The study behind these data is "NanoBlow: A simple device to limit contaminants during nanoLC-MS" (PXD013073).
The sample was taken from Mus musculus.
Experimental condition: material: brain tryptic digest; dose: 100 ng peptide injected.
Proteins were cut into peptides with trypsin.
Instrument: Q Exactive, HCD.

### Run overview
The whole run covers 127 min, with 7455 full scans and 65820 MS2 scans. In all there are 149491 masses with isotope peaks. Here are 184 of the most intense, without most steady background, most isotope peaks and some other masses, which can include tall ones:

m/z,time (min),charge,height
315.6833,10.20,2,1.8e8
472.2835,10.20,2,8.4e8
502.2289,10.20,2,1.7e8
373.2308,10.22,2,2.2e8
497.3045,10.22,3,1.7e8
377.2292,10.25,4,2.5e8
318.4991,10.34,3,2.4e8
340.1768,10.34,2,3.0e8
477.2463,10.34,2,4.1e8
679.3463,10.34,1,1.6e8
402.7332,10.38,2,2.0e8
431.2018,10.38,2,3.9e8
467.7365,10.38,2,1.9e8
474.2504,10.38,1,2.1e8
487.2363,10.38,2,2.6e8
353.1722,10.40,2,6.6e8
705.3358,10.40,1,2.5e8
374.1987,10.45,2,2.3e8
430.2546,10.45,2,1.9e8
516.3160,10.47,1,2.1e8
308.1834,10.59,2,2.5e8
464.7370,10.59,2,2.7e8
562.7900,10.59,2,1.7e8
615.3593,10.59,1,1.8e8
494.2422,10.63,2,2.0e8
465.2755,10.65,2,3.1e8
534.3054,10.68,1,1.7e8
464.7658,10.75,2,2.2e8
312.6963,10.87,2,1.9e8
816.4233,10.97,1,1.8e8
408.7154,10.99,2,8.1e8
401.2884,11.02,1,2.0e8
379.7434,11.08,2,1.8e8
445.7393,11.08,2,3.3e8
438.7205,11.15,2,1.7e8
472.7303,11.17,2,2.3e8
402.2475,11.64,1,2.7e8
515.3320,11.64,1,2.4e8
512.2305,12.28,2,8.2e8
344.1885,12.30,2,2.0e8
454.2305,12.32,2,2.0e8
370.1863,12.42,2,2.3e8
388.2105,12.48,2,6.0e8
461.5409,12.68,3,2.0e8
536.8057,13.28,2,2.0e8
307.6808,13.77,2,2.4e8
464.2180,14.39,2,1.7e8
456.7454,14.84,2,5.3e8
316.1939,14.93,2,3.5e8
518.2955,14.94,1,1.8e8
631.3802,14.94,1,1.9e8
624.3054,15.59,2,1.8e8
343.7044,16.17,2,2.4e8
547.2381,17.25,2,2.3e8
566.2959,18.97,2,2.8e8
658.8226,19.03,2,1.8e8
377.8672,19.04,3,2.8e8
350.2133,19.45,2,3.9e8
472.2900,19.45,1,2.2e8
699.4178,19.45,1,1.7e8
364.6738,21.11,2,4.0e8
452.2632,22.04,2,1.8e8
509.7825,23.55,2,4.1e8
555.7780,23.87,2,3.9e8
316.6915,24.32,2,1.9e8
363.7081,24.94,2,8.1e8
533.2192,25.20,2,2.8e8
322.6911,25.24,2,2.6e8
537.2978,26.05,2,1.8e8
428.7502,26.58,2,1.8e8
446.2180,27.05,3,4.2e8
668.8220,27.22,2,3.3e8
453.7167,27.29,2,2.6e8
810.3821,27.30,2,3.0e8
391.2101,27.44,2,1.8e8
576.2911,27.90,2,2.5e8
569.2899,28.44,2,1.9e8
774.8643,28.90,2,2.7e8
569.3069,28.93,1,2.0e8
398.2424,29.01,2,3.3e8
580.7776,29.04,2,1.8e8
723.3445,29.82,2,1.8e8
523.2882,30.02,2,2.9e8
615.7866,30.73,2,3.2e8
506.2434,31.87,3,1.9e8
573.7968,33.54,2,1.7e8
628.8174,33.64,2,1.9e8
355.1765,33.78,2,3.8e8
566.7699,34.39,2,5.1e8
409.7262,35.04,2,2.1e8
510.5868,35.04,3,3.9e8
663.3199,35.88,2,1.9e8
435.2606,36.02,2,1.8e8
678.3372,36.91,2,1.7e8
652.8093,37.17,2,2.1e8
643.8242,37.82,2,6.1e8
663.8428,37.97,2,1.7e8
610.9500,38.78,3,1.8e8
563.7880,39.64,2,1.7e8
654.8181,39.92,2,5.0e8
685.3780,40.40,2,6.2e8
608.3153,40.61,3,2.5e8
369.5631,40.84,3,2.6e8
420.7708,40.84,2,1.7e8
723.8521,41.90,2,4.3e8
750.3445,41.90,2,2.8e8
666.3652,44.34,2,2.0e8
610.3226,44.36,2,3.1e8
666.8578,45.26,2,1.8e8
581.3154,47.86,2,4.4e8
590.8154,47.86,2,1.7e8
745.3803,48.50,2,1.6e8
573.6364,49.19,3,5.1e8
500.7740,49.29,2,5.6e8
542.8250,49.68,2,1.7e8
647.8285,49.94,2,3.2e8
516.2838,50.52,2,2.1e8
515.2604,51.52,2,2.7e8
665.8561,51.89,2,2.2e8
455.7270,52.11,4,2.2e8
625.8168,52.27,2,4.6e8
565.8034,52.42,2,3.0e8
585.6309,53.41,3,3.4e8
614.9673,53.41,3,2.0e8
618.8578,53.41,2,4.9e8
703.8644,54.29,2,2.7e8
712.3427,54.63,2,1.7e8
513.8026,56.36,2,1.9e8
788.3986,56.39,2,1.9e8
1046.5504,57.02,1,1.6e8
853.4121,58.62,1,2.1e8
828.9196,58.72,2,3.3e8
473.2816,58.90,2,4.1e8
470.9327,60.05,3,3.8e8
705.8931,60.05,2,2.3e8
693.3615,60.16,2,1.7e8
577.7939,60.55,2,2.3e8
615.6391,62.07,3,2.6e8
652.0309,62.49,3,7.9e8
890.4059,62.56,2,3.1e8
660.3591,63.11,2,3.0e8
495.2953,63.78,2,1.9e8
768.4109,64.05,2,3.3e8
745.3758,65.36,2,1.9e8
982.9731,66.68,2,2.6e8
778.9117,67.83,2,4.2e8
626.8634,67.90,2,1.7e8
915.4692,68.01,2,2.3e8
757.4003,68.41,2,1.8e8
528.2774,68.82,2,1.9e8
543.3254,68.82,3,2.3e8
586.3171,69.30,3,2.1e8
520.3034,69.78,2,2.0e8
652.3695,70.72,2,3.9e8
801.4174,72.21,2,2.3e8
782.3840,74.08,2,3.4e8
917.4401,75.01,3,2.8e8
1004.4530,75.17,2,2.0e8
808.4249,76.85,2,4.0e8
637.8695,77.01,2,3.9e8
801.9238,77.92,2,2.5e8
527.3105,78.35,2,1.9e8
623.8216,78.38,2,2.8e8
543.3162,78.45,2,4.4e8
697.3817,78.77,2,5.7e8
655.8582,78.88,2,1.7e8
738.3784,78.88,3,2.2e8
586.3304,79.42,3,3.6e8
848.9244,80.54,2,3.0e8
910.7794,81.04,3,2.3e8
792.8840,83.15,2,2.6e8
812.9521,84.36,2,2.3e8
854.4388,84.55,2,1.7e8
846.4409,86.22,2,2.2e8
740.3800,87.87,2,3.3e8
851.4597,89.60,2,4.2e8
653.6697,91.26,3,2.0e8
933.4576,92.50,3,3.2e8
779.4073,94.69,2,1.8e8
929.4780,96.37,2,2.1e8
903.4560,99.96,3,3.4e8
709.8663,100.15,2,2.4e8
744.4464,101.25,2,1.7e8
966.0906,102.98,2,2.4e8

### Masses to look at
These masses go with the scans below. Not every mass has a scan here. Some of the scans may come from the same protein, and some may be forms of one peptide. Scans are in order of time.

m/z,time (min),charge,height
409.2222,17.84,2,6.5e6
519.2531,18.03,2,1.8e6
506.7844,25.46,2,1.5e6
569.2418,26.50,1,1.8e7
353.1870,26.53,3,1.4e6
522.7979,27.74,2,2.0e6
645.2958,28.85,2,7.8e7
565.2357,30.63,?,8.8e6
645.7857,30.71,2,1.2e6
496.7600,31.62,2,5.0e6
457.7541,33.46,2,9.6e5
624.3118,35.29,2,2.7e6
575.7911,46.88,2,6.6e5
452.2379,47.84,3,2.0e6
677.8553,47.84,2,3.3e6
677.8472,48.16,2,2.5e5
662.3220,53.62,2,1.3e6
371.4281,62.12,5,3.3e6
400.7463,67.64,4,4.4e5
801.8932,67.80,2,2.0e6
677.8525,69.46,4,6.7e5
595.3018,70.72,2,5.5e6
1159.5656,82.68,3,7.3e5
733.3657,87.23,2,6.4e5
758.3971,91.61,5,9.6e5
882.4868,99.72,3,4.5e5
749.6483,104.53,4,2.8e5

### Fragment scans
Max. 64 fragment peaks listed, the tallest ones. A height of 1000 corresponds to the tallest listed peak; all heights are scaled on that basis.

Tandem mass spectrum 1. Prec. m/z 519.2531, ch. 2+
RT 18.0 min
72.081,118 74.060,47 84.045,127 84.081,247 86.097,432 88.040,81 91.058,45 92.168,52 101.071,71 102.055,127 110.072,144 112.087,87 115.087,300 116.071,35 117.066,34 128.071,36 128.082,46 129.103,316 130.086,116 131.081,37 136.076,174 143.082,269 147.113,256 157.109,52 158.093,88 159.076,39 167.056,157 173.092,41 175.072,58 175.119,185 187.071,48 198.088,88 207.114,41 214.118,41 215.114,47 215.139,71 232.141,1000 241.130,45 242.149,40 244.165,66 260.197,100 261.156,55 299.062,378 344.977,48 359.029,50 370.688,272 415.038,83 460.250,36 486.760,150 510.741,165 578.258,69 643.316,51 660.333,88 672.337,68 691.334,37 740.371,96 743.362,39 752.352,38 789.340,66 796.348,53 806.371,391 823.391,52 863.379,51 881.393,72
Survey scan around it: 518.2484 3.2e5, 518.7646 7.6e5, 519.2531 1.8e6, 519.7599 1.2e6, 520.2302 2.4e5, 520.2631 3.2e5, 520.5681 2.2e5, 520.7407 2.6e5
Fragment matches:
84.05: immonium E-H2O
86.10: immonium L/I
88.04: immonium D
102.06: immonium E
112.09: immonium R-NH3
136.08: immonium Y
157.11: y1-H2O
158.09: y1-NH3
175.12: y1
215.11: y2-NH3
232.14: y2
460.25: y4
510.74: prec-NH3++
578.26: b4
691.33: b5
752.35: y6
789.34: b6-NH3
806.37: b6
863.38: b7
881.39: y7
Matches:
1) REYEIDGR - 0.99

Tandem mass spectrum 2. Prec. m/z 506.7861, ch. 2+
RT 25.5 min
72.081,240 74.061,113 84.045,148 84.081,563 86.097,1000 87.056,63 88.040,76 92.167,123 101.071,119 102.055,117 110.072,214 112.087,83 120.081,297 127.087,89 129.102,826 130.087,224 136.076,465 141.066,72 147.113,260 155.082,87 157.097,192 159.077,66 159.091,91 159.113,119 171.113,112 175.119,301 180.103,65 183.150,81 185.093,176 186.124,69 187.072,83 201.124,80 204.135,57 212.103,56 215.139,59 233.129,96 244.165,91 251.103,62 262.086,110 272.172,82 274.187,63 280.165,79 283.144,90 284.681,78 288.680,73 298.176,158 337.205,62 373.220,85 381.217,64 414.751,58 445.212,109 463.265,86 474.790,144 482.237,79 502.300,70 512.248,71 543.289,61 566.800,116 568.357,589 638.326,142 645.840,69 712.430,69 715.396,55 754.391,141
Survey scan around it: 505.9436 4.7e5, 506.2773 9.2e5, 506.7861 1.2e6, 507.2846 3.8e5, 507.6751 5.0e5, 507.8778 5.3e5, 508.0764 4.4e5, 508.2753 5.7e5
Fragment matches:
84.08: immonium K-NH3
86.10: immonium L/I
112.09: immonium R-NH3
157.10: a2
175.12: y1
185.09: b2
272.17: y2
280.17: b3-H2O
284.68: y5++
298.18: b3
445.21: b4
463.27: y8++
568.36: y5
715.40: y6
Matches:
1) SPLM(+15.99)PAKPR - 0.99

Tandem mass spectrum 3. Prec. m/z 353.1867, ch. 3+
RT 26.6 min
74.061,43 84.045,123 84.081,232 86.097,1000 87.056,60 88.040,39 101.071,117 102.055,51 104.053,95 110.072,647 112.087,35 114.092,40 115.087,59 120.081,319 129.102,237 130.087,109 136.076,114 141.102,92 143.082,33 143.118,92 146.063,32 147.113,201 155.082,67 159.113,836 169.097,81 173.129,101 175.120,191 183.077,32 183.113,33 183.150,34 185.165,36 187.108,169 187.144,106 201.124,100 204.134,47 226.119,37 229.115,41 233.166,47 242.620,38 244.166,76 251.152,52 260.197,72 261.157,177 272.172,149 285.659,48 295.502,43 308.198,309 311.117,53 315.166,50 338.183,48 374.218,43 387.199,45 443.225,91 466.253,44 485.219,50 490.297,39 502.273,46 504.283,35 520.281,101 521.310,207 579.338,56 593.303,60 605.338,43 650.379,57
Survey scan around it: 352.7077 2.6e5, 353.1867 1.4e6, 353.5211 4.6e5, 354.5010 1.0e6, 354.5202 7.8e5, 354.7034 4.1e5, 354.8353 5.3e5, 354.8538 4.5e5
Fragment matches:
86.10: immonium L/I
104.05: immonium M
110.07: immonium H
112.09: immonium R-NH3
146.06: a1
175.12: y1
272.17: y2
295.50: y8+++
311.12: b2
374.22: y7++
466.25: y4
579.34: y5
650.38: y6
Matches:
1) (+42.01)-MHPALGHPR - 0.85

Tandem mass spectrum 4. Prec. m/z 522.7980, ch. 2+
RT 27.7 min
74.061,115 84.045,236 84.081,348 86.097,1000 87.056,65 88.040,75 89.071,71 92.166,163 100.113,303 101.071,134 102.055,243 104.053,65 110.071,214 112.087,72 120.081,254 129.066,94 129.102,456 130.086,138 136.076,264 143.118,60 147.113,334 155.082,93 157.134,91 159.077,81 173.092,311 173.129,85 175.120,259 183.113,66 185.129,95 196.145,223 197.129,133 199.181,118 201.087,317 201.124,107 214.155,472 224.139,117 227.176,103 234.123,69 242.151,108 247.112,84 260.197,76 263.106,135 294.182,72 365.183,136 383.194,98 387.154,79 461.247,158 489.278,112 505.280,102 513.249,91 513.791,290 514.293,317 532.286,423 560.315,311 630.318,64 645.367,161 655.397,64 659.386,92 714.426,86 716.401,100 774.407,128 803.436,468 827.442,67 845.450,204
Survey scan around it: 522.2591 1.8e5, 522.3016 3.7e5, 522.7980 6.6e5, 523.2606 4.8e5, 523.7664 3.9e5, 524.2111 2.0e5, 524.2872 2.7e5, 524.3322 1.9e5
Fragment matches:
74.06: immonium T
84.05: immonium Q-NH3
86.10: immonium L/I
101.07: a1
112.09: immonium R-NH3
175.12: y1
214.16: a2
224.14: b2-H2O
242.15: b2
383.19: b4-NH3
461.25: y4
513.79: prec-H2O++
514.29: prec-H2O++ iso1
532.29: y5
645.37: y6
716.40: y7
803.44: y8
Matches:
1) QISAIATQGR - 0.99

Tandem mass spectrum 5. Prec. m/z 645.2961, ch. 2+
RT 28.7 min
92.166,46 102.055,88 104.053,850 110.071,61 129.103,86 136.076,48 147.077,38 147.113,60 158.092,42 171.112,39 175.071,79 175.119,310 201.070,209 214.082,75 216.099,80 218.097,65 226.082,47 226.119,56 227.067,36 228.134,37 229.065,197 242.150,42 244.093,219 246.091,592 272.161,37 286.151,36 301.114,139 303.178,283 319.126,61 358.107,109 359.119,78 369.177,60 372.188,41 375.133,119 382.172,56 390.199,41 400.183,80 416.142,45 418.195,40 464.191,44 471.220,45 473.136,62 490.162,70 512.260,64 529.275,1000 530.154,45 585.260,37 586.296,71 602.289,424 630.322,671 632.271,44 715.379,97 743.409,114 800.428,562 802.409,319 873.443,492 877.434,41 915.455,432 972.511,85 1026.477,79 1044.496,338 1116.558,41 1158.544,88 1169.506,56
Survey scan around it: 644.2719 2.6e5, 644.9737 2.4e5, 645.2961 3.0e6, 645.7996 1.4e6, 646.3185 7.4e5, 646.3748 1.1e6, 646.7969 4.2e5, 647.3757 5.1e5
Fragment matches:
102.06: immonium E
104.05: immonium M
158.09: y1-NH3
171.11: int(GL)
175.12: y1
216.10: int(NE-CO)
218.10: a2
226.08: int(NE-H2O)
229.07: b2-NH3
244.09: int(NE)
246.09: b2
272.16: int(GLT)
286.15: y2-NH3
303.18: y2
358.11: b3-NH3
359.12: int(NED)
375.13: b3
416.14: int(NEDG)
473.14: b4-NH3
490.16: b4
529.28: y4
530.15: b5-NH3
630.32: y5
743.41: y6
800.43: y7
915.46: y8
1044.50: y9
1158.54: y10
Matches:
1) MNEDGLTPEQR - 0.99

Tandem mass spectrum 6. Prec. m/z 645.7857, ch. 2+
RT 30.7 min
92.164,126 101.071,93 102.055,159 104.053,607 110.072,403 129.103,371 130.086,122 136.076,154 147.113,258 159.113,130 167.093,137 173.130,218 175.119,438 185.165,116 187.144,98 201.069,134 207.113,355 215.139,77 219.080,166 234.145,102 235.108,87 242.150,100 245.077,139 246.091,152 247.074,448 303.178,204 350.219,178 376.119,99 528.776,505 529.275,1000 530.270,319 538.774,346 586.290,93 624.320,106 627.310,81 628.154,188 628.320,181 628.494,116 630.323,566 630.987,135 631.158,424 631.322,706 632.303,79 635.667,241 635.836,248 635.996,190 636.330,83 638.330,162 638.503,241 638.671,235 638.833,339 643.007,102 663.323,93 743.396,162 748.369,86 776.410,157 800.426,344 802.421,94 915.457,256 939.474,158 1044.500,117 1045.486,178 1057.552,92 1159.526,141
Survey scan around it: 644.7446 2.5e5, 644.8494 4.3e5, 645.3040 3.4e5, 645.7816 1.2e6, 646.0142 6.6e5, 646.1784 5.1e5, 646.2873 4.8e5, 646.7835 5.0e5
Relative to scan 5, this peptide measures about 0.98 Da heavier. Shared peaks include that scan's y1, y2, y4, y5, y7, y8 and y9. Moved by the same mass: that scan's b2 to 247.07, b3 to 376.12, y10 to 1159.53.
Fragment matches:
101.07: immonium Q
102.06: immonium E
104.05: immonium M
175.12: y1
219.08: a2
247.07: b2
303.18: y2
376.12: b3
529.28: y4
630.32: y5
800.43: y7
915.46: y8
1044.50: y9
1159.53: y10
Matches:
1) MN(+0.98)EDGLTPEQR - 0.99

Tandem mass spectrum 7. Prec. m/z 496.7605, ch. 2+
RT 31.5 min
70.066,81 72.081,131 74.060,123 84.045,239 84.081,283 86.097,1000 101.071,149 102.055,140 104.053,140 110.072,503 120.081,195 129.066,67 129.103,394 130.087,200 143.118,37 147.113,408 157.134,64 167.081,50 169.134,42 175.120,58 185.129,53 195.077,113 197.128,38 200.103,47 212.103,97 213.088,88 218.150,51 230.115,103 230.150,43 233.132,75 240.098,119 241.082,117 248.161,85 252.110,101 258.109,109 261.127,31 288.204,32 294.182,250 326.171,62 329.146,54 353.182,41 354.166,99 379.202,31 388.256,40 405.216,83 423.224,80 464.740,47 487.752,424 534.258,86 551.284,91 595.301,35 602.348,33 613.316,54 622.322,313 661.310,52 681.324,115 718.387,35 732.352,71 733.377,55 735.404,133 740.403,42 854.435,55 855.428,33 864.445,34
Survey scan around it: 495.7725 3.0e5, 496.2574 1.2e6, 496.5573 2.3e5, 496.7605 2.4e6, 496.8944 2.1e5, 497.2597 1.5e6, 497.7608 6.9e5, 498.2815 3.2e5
Fragment matches:
84.05: immonium E-H2O
84.08: immonium K-NH3
86.10: immonium L/I
101.07: a1
102.06: immonium E
120.08: immonium F
129.10: y1-H2O
130.09: y1-NH3
147.11: y1
157.13: int(IA-CO)
185.13: int(IA)
200.10: int(AQ)
230.12: a2
240.10: b2-H2O
241.08: b2-NH3
258.11: b2
294.18: y2
329.15: int(AQE)
353.18: b3-H2O
354.17: b3-NH3
405.22: y3-H2O
423.22: y3
487.75: prec-H2O++
534.26: y4-NH3
551.28: y4
622.32: y5
681.32: b6-H2O
735.40: y6
864.45: y7
Matches:
1) QEIAQEFK - 0.99

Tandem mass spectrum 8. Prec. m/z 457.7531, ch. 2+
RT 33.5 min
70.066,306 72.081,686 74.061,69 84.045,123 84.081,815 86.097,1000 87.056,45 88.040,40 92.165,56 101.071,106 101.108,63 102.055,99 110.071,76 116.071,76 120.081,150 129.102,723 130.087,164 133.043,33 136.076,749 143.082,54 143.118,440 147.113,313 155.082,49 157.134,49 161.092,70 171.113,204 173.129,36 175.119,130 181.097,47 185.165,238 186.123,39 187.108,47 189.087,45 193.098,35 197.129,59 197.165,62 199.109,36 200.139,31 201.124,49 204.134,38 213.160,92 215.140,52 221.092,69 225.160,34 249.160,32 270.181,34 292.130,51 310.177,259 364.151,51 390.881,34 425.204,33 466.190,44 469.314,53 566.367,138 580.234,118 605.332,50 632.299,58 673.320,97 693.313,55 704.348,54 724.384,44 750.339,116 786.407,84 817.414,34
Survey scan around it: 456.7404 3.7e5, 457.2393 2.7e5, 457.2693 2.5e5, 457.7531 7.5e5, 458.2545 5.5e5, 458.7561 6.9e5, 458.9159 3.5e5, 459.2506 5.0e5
Fragment matches:
74.06: immonium T
84.08: immonium K-NH3
86.10: immonium L/I
88.04: immonium D
101.11: a1
120.08: immonium F
129.10: y1-H2O
130.09: y1-NH3
136.08: immonium Y
147.11: y1
225.16: b2-NH3
310.18: y2
364.15: int(TFD)
425.20: y3
605.33: b5
673.32: y5
786.41: y6
Matches:
1) KLTFDYK - 0.99

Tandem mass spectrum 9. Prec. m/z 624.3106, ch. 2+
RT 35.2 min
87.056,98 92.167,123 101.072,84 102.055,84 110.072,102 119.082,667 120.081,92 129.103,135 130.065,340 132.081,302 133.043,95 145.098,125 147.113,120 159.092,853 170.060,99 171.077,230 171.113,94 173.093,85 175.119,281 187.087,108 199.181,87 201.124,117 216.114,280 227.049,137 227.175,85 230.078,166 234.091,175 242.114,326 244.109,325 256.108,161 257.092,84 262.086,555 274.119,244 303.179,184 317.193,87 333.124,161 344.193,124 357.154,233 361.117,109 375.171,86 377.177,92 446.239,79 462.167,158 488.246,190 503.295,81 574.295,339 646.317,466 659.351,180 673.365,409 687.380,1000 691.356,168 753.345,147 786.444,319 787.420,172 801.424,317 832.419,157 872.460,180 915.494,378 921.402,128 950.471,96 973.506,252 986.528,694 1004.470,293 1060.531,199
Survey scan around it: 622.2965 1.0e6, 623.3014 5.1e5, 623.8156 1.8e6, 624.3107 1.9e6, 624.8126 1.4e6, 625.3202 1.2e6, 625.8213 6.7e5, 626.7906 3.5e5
Fragment matches:
101.07: immonium Q
102.06: immonium E
133.04: immonium C(cam)
175.12: y1
234.09: a2
262.09: b2
317.19: y3
333.12: b3
361.12: int(C(+57.02)AE)
446.24: y4
462.17: b4
574.30: y5
673.37: y6
786.44: y7
915.49: y8
986.53: y9
Matches:
1) TC(+57.02)AELVQEAAR - 0.99

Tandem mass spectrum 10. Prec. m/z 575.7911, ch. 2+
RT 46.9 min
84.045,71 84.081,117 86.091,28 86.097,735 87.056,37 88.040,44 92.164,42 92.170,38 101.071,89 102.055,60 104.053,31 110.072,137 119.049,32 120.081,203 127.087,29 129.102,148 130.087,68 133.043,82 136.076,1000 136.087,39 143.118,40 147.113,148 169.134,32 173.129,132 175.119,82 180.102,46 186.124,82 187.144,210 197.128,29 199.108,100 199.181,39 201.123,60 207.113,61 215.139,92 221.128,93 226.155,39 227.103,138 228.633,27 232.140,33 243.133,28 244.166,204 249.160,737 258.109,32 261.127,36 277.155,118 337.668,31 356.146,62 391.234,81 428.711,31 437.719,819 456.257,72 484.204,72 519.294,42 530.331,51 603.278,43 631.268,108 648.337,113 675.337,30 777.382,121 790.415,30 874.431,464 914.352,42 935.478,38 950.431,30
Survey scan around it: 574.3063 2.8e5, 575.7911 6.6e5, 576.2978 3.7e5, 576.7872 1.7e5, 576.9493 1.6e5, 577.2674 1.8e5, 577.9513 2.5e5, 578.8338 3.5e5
Fragment matches:
84.05: immonium E-H2O
84.08: immonium K-NH3
86.10: immonium L/I
102.06: immonium E
129.10: y1-H2O
130.09: y1-NH3
133.04: immonium C(cam)
147.11: y1
173.13: a2
201.12: b2
519.29: y4
648.34: y5
790.42: y7
950.43: y8
Matches:
1) SLC(+57.02)AAELVC(+57.02)K - 0.98

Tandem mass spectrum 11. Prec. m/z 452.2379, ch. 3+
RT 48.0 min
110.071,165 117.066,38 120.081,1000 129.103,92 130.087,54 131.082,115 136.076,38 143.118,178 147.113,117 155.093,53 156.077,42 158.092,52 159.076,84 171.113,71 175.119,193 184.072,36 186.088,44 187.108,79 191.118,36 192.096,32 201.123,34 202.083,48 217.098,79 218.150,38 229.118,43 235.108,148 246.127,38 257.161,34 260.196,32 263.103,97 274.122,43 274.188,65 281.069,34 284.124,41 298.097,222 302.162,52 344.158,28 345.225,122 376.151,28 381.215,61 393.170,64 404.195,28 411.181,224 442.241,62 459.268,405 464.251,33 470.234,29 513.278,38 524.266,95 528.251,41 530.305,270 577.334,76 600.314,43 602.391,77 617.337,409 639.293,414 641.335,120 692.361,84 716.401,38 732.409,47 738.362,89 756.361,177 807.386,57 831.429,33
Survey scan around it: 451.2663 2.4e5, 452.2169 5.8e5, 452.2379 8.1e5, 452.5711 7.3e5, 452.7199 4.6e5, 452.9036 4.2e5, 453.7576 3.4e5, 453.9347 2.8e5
Fragment matches:
110.07: immonium H
131.08: int(SA-CO)
143.12: int(AV-CO)
158.09: y1-NH3
159.08: int(SA)
171.11: int(AV)
175.12: y1
186.09: int(AN)
187.11: int(VS)
201.12: int(LD-CO)
229.12: int(LD)
246.13: int(C(+57.02)I-CO)
257.16: y2-NH3
274.12: int(C(+57.02)I)
274.19: y2
298.10: b2
344.16: int(SANA)
345.23: y3
393.17: b3-H2O
404.20: b7-H2O++
411.18: b3
442.24: y4-NH3
459.27: y4
464.25: y9-NH3++
513.28: y5-NH3
524.27: b4
530.31: y5
600.31: y6-NH3
617.34: y6
639.29: b5
716.40: y7
738.36: b6
807.39: b7-H2O
831.43: y8
Matches:
1) HC(+57.02)ILDVSANAVR - 0.99

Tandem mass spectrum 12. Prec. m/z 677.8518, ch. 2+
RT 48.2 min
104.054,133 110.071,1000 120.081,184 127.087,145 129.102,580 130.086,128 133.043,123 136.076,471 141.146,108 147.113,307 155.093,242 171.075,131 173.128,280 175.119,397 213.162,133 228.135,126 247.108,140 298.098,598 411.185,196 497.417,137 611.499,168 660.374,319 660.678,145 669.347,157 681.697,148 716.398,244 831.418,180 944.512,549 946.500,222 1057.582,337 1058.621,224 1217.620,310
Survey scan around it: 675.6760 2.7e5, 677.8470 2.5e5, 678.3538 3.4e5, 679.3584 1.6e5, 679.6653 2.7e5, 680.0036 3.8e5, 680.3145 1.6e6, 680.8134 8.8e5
The same neutral mass as scan 11, at another charge and at about the same time. Shared peaks include that scan's b2, b3, y1, y7 and y8.
Fragment matches:
110.07: immonium H
133.04: immonium C(cam)
175.12: y1
298.10: b2
411.19: b3
669.35: prec-NH3++
716.40: y7
831.42: y8
944.51: y9
1057.58: y10
1217.62: y11
Matches:
1) HC(+57.02)ILDVSANAVR - 0.99

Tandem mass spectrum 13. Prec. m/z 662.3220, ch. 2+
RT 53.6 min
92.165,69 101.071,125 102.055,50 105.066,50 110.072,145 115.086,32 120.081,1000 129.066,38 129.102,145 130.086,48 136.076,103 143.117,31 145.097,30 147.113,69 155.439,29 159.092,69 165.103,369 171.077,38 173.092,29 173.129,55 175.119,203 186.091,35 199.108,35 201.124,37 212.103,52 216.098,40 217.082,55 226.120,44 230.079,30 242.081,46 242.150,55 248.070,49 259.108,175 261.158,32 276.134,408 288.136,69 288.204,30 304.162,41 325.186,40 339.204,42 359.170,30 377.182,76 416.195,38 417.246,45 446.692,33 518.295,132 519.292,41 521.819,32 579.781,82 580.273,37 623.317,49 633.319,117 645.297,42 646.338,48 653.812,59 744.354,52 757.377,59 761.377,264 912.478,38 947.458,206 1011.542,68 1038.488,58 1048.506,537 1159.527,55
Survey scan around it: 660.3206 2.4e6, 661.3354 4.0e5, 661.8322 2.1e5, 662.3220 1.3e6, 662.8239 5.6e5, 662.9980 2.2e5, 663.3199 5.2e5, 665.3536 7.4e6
Fragment matches:
101.07: immonium Q
102.06: immonium E
120.08: immonium F
159.09: immonium W
175.12: y1
217.08: int(DT)
259.11: b2-NH3
276.13: b2
288.14: int(TW)
304.16: y2
359.17: b3-H2O
377.18: b3
416.20: int(QTW)
417.25: y3
518.30: y4
579.78: y9-H2O++
580.27: y9-NH3++
633.32: y5
653.81: prec-NH3++
744.35: y6-NH3
761.38: y6
947.46: y7
1048.51: y8
1159.53: y9-NH3
Matches:
1) FQTWQDTLER - 0.99

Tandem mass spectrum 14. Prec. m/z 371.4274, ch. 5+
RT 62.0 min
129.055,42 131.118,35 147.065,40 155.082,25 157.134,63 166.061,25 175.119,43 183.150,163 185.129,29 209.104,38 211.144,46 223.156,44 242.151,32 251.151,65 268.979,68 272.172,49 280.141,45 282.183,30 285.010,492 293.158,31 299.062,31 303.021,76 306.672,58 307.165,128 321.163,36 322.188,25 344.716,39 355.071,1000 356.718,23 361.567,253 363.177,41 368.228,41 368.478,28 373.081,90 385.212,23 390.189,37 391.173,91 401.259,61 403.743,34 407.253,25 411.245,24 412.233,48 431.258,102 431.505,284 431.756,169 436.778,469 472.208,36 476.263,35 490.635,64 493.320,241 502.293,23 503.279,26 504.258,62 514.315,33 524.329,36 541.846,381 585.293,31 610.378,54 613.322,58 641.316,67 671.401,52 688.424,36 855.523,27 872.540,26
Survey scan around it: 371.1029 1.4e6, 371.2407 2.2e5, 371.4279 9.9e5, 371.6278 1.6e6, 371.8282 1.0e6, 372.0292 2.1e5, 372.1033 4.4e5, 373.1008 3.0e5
Fragment matches:
175.12: y1
242.15: b2
272.17: y2
280.14: int(AAH)
282.18: int(PIA)
322.19: int(AHL)
344.72: y5++
361.57: y9+++
401.26: y6++
407.25: y10+++
411.25: y3-NH3
436.78: y7++
490.64: y12+++
493.32: y8++
503.28: b5-H2O
504.26: b5-NH3
514.32: y13+++
524.33: y4-NH3
541.85: y9++
610.38: y10++
671.40: y5-NH3
688.42: y5
855.52: y7-NH3
Matches:
1) LQAAHLHPIAIFIRPR - 0.99

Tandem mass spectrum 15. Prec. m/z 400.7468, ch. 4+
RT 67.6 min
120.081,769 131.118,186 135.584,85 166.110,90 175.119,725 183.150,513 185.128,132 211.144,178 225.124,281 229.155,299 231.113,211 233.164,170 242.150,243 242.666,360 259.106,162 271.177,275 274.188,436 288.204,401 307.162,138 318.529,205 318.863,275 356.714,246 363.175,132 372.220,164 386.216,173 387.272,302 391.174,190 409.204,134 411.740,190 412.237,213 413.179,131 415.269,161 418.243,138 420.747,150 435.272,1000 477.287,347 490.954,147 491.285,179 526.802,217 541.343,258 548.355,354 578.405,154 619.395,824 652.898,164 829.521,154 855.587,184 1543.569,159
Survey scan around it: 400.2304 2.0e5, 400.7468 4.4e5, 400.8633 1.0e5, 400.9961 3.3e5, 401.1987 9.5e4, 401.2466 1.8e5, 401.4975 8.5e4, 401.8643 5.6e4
Relative to scan 14, the neutral mass is about 253.14 Da lighter. The peaks in common include that scan's b2 and y1. Moved by the same mass, divided by the ion's charge: scan 14's y5 to 435.27 (y3 here), y9++ to 415.27 (y7++ here).
Fragment matches:
120.08: immonium F
175.12: y1
183.15: int(PI-CO)
185.13: int(IA)
211.14: int(PI)
225.12: b2-NH3
242.15: b2
271.18: y2-NH3
288.20: y2
386.22: b7++
415.27: y7++
418.24: y3-NH3
435.27: y3
491.29: b9++
526.80: b10++
548.36: y4
619.40: y5
Matches:
1) LQAAHLHPIAIFIR - 0.99

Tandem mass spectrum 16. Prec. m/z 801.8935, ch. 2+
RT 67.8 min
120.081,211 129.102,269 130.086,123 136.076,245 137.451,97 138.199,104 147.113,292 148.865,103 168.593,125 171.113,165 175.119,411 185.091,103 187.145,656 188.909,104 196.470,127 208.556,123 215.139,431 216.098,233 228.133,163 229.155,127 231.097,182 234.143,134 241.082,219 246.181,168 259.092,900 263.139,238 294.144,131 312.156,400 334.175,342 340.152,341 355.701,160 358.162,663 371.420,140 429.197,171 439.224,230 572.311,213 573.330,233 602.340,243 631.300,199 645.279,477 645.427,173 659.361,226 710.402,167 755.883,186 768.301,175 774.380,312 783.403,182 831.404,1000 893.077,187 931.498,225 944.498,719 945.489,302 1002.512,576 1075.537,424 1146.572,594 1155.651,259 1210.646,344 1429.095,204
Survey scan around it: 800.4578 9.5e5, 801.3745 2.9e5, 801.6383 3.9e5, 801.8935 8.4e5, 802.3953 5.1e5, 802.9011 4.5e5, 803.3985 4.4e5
Fragment matches:
129.10: y1-H2O
130.09: y1-NH3
147.11: y1
171.11: int(VA)
229.16: y2-NH3
231.10: a2
241.08: b2-H2O
246.18: y2
259.09: b2
340.15: b3-H2O
358.16: b3
439.22: b4-H2O
602.34: y5
659.36: y6
774.38: y7
831.40: y8
944.50: y9
1075.54: y10
1146.57: y11
Matches:
1) EEVVAMIGDGPC(+57.02)VVK - 0.90

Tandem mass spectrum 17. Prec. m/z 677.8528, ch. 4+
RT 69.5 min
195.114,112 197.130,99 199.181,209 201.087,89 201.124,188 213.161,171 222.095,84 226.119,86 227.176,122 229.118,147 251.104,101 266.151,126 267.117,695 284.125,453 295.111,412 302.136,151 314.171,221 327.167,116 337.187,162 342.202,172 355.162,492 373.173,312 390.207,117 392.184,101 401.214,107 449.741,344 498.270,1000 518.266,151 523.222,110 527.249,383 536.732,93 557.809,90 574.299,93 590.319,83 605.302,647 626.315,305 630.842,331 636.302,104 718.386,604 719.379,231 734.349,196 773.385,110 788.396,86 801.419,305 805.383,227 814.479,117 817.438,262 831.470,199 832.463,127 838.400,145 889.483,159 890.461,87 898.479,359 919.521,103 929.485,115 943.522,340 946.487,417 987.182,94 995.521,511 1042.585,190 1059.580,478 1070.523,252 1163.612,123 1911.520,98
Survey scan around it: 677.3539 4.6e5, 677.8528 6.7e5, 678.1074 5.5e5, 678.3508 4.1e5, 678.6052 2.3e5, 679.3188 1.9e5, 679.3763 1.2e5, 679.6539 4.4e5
Fragment matches:
201.09: b2
226.12: int(PAG)
266.15: int(PPA)
284.13: b3-H2O
302.14: b3
337.19: int(PPAA)
355.16: b4-H2O
373.17: b4
401.21: y7++
449.74: y8++
498.27: y9++
527.25: b6-H2O
574.30: int(PAPPPN)
590.32: y5
626.32: b7-H2O
630.84: y12++
801.42: y7
898.48: y8
995.52: y9
1163.61: y11
Matches:
1) (+42.01)-SATAATVPPAAPAGEGGPPAPPPNLTSNR - 0.90
Looks chimeric with: MYLDLLSQSQR [z=2] - b2 295.11, y3 390.21, y4 518.27, b4 523.22, y5 605.30, b5 636.30, y6 718.39, y7 831.47, y9 1059.58

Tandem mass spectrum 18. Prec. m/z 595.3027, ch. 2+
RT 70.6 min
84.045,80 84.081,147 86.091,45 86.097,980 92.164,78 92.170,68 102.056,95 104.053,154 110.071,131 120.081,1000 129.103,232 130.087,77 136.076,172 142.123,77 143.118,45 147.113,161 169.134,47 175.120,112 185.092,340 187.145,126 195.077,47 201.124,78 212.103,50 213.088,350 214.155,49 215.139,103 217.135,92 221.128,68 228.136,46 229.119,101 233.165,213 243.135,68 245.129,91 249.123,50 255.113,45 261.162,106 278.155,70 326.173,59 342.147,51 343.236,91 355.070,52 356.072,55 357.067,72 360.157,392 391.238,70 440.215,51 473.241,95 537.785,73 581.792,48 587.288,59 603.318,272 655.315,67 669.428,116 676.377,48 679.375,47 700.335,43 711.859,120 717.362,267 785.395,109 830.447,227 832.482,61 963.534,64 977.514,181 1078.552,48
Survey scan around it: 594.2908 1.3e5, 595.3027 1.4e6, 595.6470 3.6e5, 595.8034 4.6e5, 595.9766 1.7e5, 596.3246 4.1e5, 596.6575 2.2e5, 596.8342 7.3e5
Fragment matches:
84.08: immonium K-NH3
86.10: immonium L/I
104.05: immonium M
120.08: immonium F
129.10: y1-H2O
130.09: y1-NH3
147.11: y1
185.09: a2
195.08: b2-H2O
201.12: int(DL-CO)
212.10: int(NP)
213.09: b2
217.14: int(PF-CO)
228.14: int(LN)
229.12: int(DL)
233.17: int(FL-CO)
245.13: int(PF)
261.16: int(FL)
278.16: y2
326.17: int(PDL)
342.15: b3-H2O
360.16: b3
391.24: y3
440.22: int(LNPD)
473.24: b4
537.79: y9++
587.29: b5
603.32: y5
700.34: y6-NH3
717.36: y6
830.45: y7
977.51: y8
Matches:
1) DPFLNPDLMK - 0.99

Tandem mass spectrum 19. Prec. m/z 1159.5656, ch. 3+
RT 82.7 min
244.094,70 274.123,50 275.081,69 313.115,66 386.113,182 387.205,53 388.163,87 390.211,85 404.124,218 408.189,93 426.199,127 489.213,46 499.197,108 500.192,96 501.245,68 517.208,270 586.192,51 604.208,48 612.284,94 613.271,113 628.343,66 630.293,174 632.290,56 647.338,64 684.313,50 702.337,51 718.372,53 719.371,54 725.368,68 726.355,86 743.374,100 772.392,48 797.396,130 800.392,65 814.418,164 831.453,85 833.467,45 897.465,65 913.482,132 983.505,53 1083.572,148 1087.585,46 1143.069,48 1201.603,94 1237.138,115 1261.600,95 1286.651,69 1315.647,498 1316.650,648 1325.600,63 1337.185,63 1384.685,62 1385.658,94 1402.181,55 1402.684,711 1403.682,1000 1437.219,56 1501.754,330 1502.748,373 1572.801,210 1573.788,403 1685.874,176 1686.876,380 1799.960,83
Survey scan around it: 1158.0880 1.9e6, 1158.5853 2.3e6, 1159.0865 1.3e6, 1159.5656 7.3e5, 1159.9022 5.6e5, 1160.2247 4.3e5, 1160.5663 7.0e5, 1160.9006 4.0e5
Fragment matches:
390.21: y4
586.19: b5-H2O
604.21: b5
772.39: y8
1083.57: y11
1201.60: y23++
1237.14: y24++
1286.65: y25++
1337.19: y26++
1384.69: y14
1437.22: y28++
1501.75: y29++
Matches:
1) EAC(+57.02)NEAETVATQC(+57.02)PAPLIHSVDPLTGPIDGGTR - 0.90

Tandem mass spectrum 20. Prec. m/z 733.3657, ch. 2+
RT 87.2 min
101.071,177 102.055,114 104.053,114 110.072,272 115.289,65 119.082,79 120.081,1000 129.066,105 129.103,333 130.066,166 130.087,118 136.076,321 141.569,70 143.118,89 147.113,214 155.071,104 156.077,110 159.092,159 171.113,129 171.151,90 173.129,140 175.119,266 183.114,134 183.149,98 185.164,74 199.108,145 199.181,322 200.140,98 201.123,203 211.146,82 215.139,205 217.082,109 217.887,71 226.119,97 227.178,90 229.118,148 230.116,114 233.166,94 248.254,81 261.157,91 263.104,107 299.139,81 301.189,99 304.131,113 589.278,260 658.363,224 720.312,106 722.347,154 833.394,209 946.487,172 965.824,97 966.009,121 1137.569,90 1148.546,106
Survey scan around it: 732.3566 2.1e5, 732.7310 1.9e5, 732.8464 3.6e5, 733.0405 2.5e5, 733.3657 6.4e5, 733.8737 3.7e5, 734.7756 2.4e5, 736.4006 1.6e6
Fragment matches:
102.06: immonium E
104.05: immonium M
120.08: immonium F
143.12: a2
171.11: b2
175.12: y1
589.28: y5
720.31: y6
946.49: y8
1148.55: y10
Matches:
1) LGFSDIIMPGEMR - 0.99

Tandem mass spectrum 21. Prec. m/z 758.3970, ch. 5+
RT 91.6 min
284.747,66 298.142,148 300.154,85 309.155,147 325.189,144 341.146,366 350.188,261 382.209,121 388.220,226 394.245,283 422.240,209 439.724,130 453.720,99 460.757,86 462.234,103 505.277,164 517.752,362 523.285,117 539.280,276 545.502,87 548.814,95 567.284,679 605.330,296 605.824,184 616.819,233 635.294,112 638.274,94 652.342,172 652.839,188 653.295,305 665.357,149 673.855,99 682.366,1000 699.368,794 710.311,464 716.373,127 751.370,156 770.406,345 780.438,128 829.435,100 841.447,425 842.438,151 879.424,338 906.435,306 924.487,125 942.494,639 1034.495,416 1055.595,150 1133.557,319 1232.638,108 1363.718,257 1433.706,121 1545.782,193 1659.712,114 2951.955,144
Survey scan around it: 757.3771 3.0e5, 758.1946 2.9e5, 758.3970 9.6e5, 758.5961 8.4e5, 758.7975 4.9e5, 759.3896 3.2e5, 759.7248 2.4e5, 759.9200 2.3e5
Fragment matches:
298.14: int(PEA)
300.15: int(EGL)
309.16: int(PGPG)
325.19: int(PVQ)
341.15: int(PDQ)
350.19: y7++
382.21: int(GPVQ)
388.22: y4
422.24: int(PGPGI)
453.72: b9++
517.75: b10++
523.29: int(PGPGIT)
539.28: int(PEALQ)
567.28: b11++
605.33: y13++
616.82: b12++
652.34: b13++
652.84: b13++ iso1
653.30: b6
673.86: y15-NH3++
682.37: y15++
699.37: y7
710.31: b7
770.41: y8
841.45: y9
906.44: b9
924.49: y10-H2O
942.49: y10
1034.50: b10
1133.56: b11
1232.64: b12
1363.72: y15
1545.78: b15
Matches:
1) HSEEGLGPVQVVAEIPDQPEALQPGPGITAAPVDSGPK selected as M+1 - 0.85

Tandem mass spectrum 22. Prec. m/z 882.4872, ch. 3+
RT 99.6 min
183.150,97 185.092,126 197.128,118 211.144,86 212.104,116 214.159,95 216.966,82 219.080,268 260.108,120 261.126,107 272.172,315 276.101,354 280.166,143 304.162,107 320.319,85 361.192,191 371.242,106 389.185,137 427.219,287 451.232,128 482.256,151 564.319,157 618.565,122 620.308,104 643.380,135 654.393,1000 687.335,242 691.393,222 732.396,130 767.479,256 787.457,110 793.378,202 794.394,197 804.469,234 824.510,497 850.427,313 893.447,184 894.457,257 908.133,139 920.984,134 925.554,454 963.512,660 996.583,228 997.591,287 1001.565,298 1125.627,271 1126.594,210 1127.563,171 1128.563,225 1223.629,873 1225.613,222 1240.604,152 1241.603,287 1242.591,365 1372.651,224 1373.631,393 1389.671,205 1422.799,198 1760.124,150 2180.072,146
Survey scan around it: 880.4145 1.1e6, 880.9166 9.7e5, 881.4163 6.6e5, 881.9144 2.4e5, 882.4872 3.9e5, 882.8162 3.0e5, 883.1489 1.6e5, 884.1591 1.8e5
Fragment matches:
197.13: b2
272.17: y2
371.24: y3
427.22: int(PSLE)
654.39: y6
687.34: int(PYPSLE)
767.48: y7
850.43: b9
925.55: y9
963.51: b10
996.58: y10
1125.63: y11
1223.63: b12
1422.80: y14
Matches:
1) VPEPSPATALPYPSLEATGLPSVVPR - 0.90

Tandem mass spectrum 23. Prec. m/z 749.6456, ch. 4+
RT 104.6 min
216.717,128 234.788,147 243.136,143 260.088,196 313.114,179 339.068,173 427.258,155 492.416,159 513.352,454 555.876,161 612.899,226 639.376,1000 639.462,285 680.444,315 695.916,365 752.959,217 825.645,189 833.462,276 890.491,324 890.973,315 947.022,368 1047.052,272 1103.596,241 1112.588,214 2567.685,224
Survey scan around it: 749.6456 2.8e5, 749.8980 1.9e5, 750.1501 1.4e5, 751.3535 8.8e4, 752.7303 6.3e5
Fragment matches: no assignments
Matches: unknown

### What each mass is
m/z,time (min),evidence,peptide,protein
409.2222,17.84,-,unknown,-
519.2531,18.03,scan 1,REYEIDGR,Dlg4
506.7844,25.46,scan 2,SPLM(+15.99)PAKPR,Mobp
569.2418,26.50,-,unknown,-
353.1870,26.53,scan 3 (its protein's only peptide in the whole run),(+42.01)-MHPALGHPR,Tmem121b (rests on one peptide)
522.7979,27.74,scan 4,QISAIATQGR,Cntnap2
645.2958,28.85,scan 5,MNEDGLTPEQR,Vsnl1
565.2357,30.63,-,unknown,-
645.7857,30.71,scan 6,MN(+0.98)EDGLTPEQR,Vsnl1
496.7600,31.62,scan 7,QEIAQEFK,Anxa5
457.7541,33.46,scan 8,KLTFDYK,Ptpa
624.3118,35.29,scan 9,TC(+57.02)AELVQEAAR,Nit1
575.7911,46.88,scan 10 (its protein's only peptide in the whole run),SLC(+57.02)AAELVC(+57.02)K,Btrc (or a close relative) (rests on one peptide)
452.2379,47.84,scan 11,HC(+57.02)ILDVSANAVR,Dlg4
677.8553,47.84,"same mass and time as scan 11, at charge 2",HC(+57.02)ILDVSANAVR,Dlg4
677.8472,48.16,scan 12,HC(+57.02)ILDVSANAVR,Dlg4
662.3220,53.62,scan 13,FQTWQDTLER,Kcnd2
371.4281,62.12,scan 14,LQAAHLHPIAIFIRPR,Dlg4
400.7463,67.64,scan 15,LQAAHLHPIAIFIR,Dlg4
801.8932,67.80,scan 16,EEVVAMIGDGPC(+57.02)VVK,Plxnb1
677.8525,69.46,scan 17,(+42.01)-SATAATVPPAAPAGEGGPPAPPPNLTSNR,Vamp2
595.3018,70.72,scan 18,DPFLNPDLMK,Gng13
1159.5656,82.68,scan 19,EAC(+57.02)NEAETVATQC(+57.02)PAPLIHSVDPLTGPIDGGTR,Plxnb1
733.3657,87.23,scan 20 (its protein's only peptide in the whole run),LGFSDIIMPGEMR,Dock4 (rests on one peptide)
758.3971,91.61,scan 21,HSEEGLGPVQVVAEIPDQPEALQPGPGITAAPVDSGPK selected as M+1,Prrt2
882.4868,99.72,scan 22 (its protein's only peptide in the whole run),VPEPSPATALPYPSLEATGLPSVVPR,Vps37b (rests on one peptide)
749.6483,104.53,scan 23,unknown,-

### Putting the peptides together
- Scans 1, 11, 12, 14 and 15: 4 peptides of Disks large homolog 4 (Dlg4, Q62108). These scans cover residues 571-578, 625-636 and 638-653 of its 724 residues.
- Scans 16 and 19: 2 peptides of Plexin-B1 (Plxnb1, Q8CJH3). These scans cover residues 1053-1085 and 1398-1412 of its 2119 residues.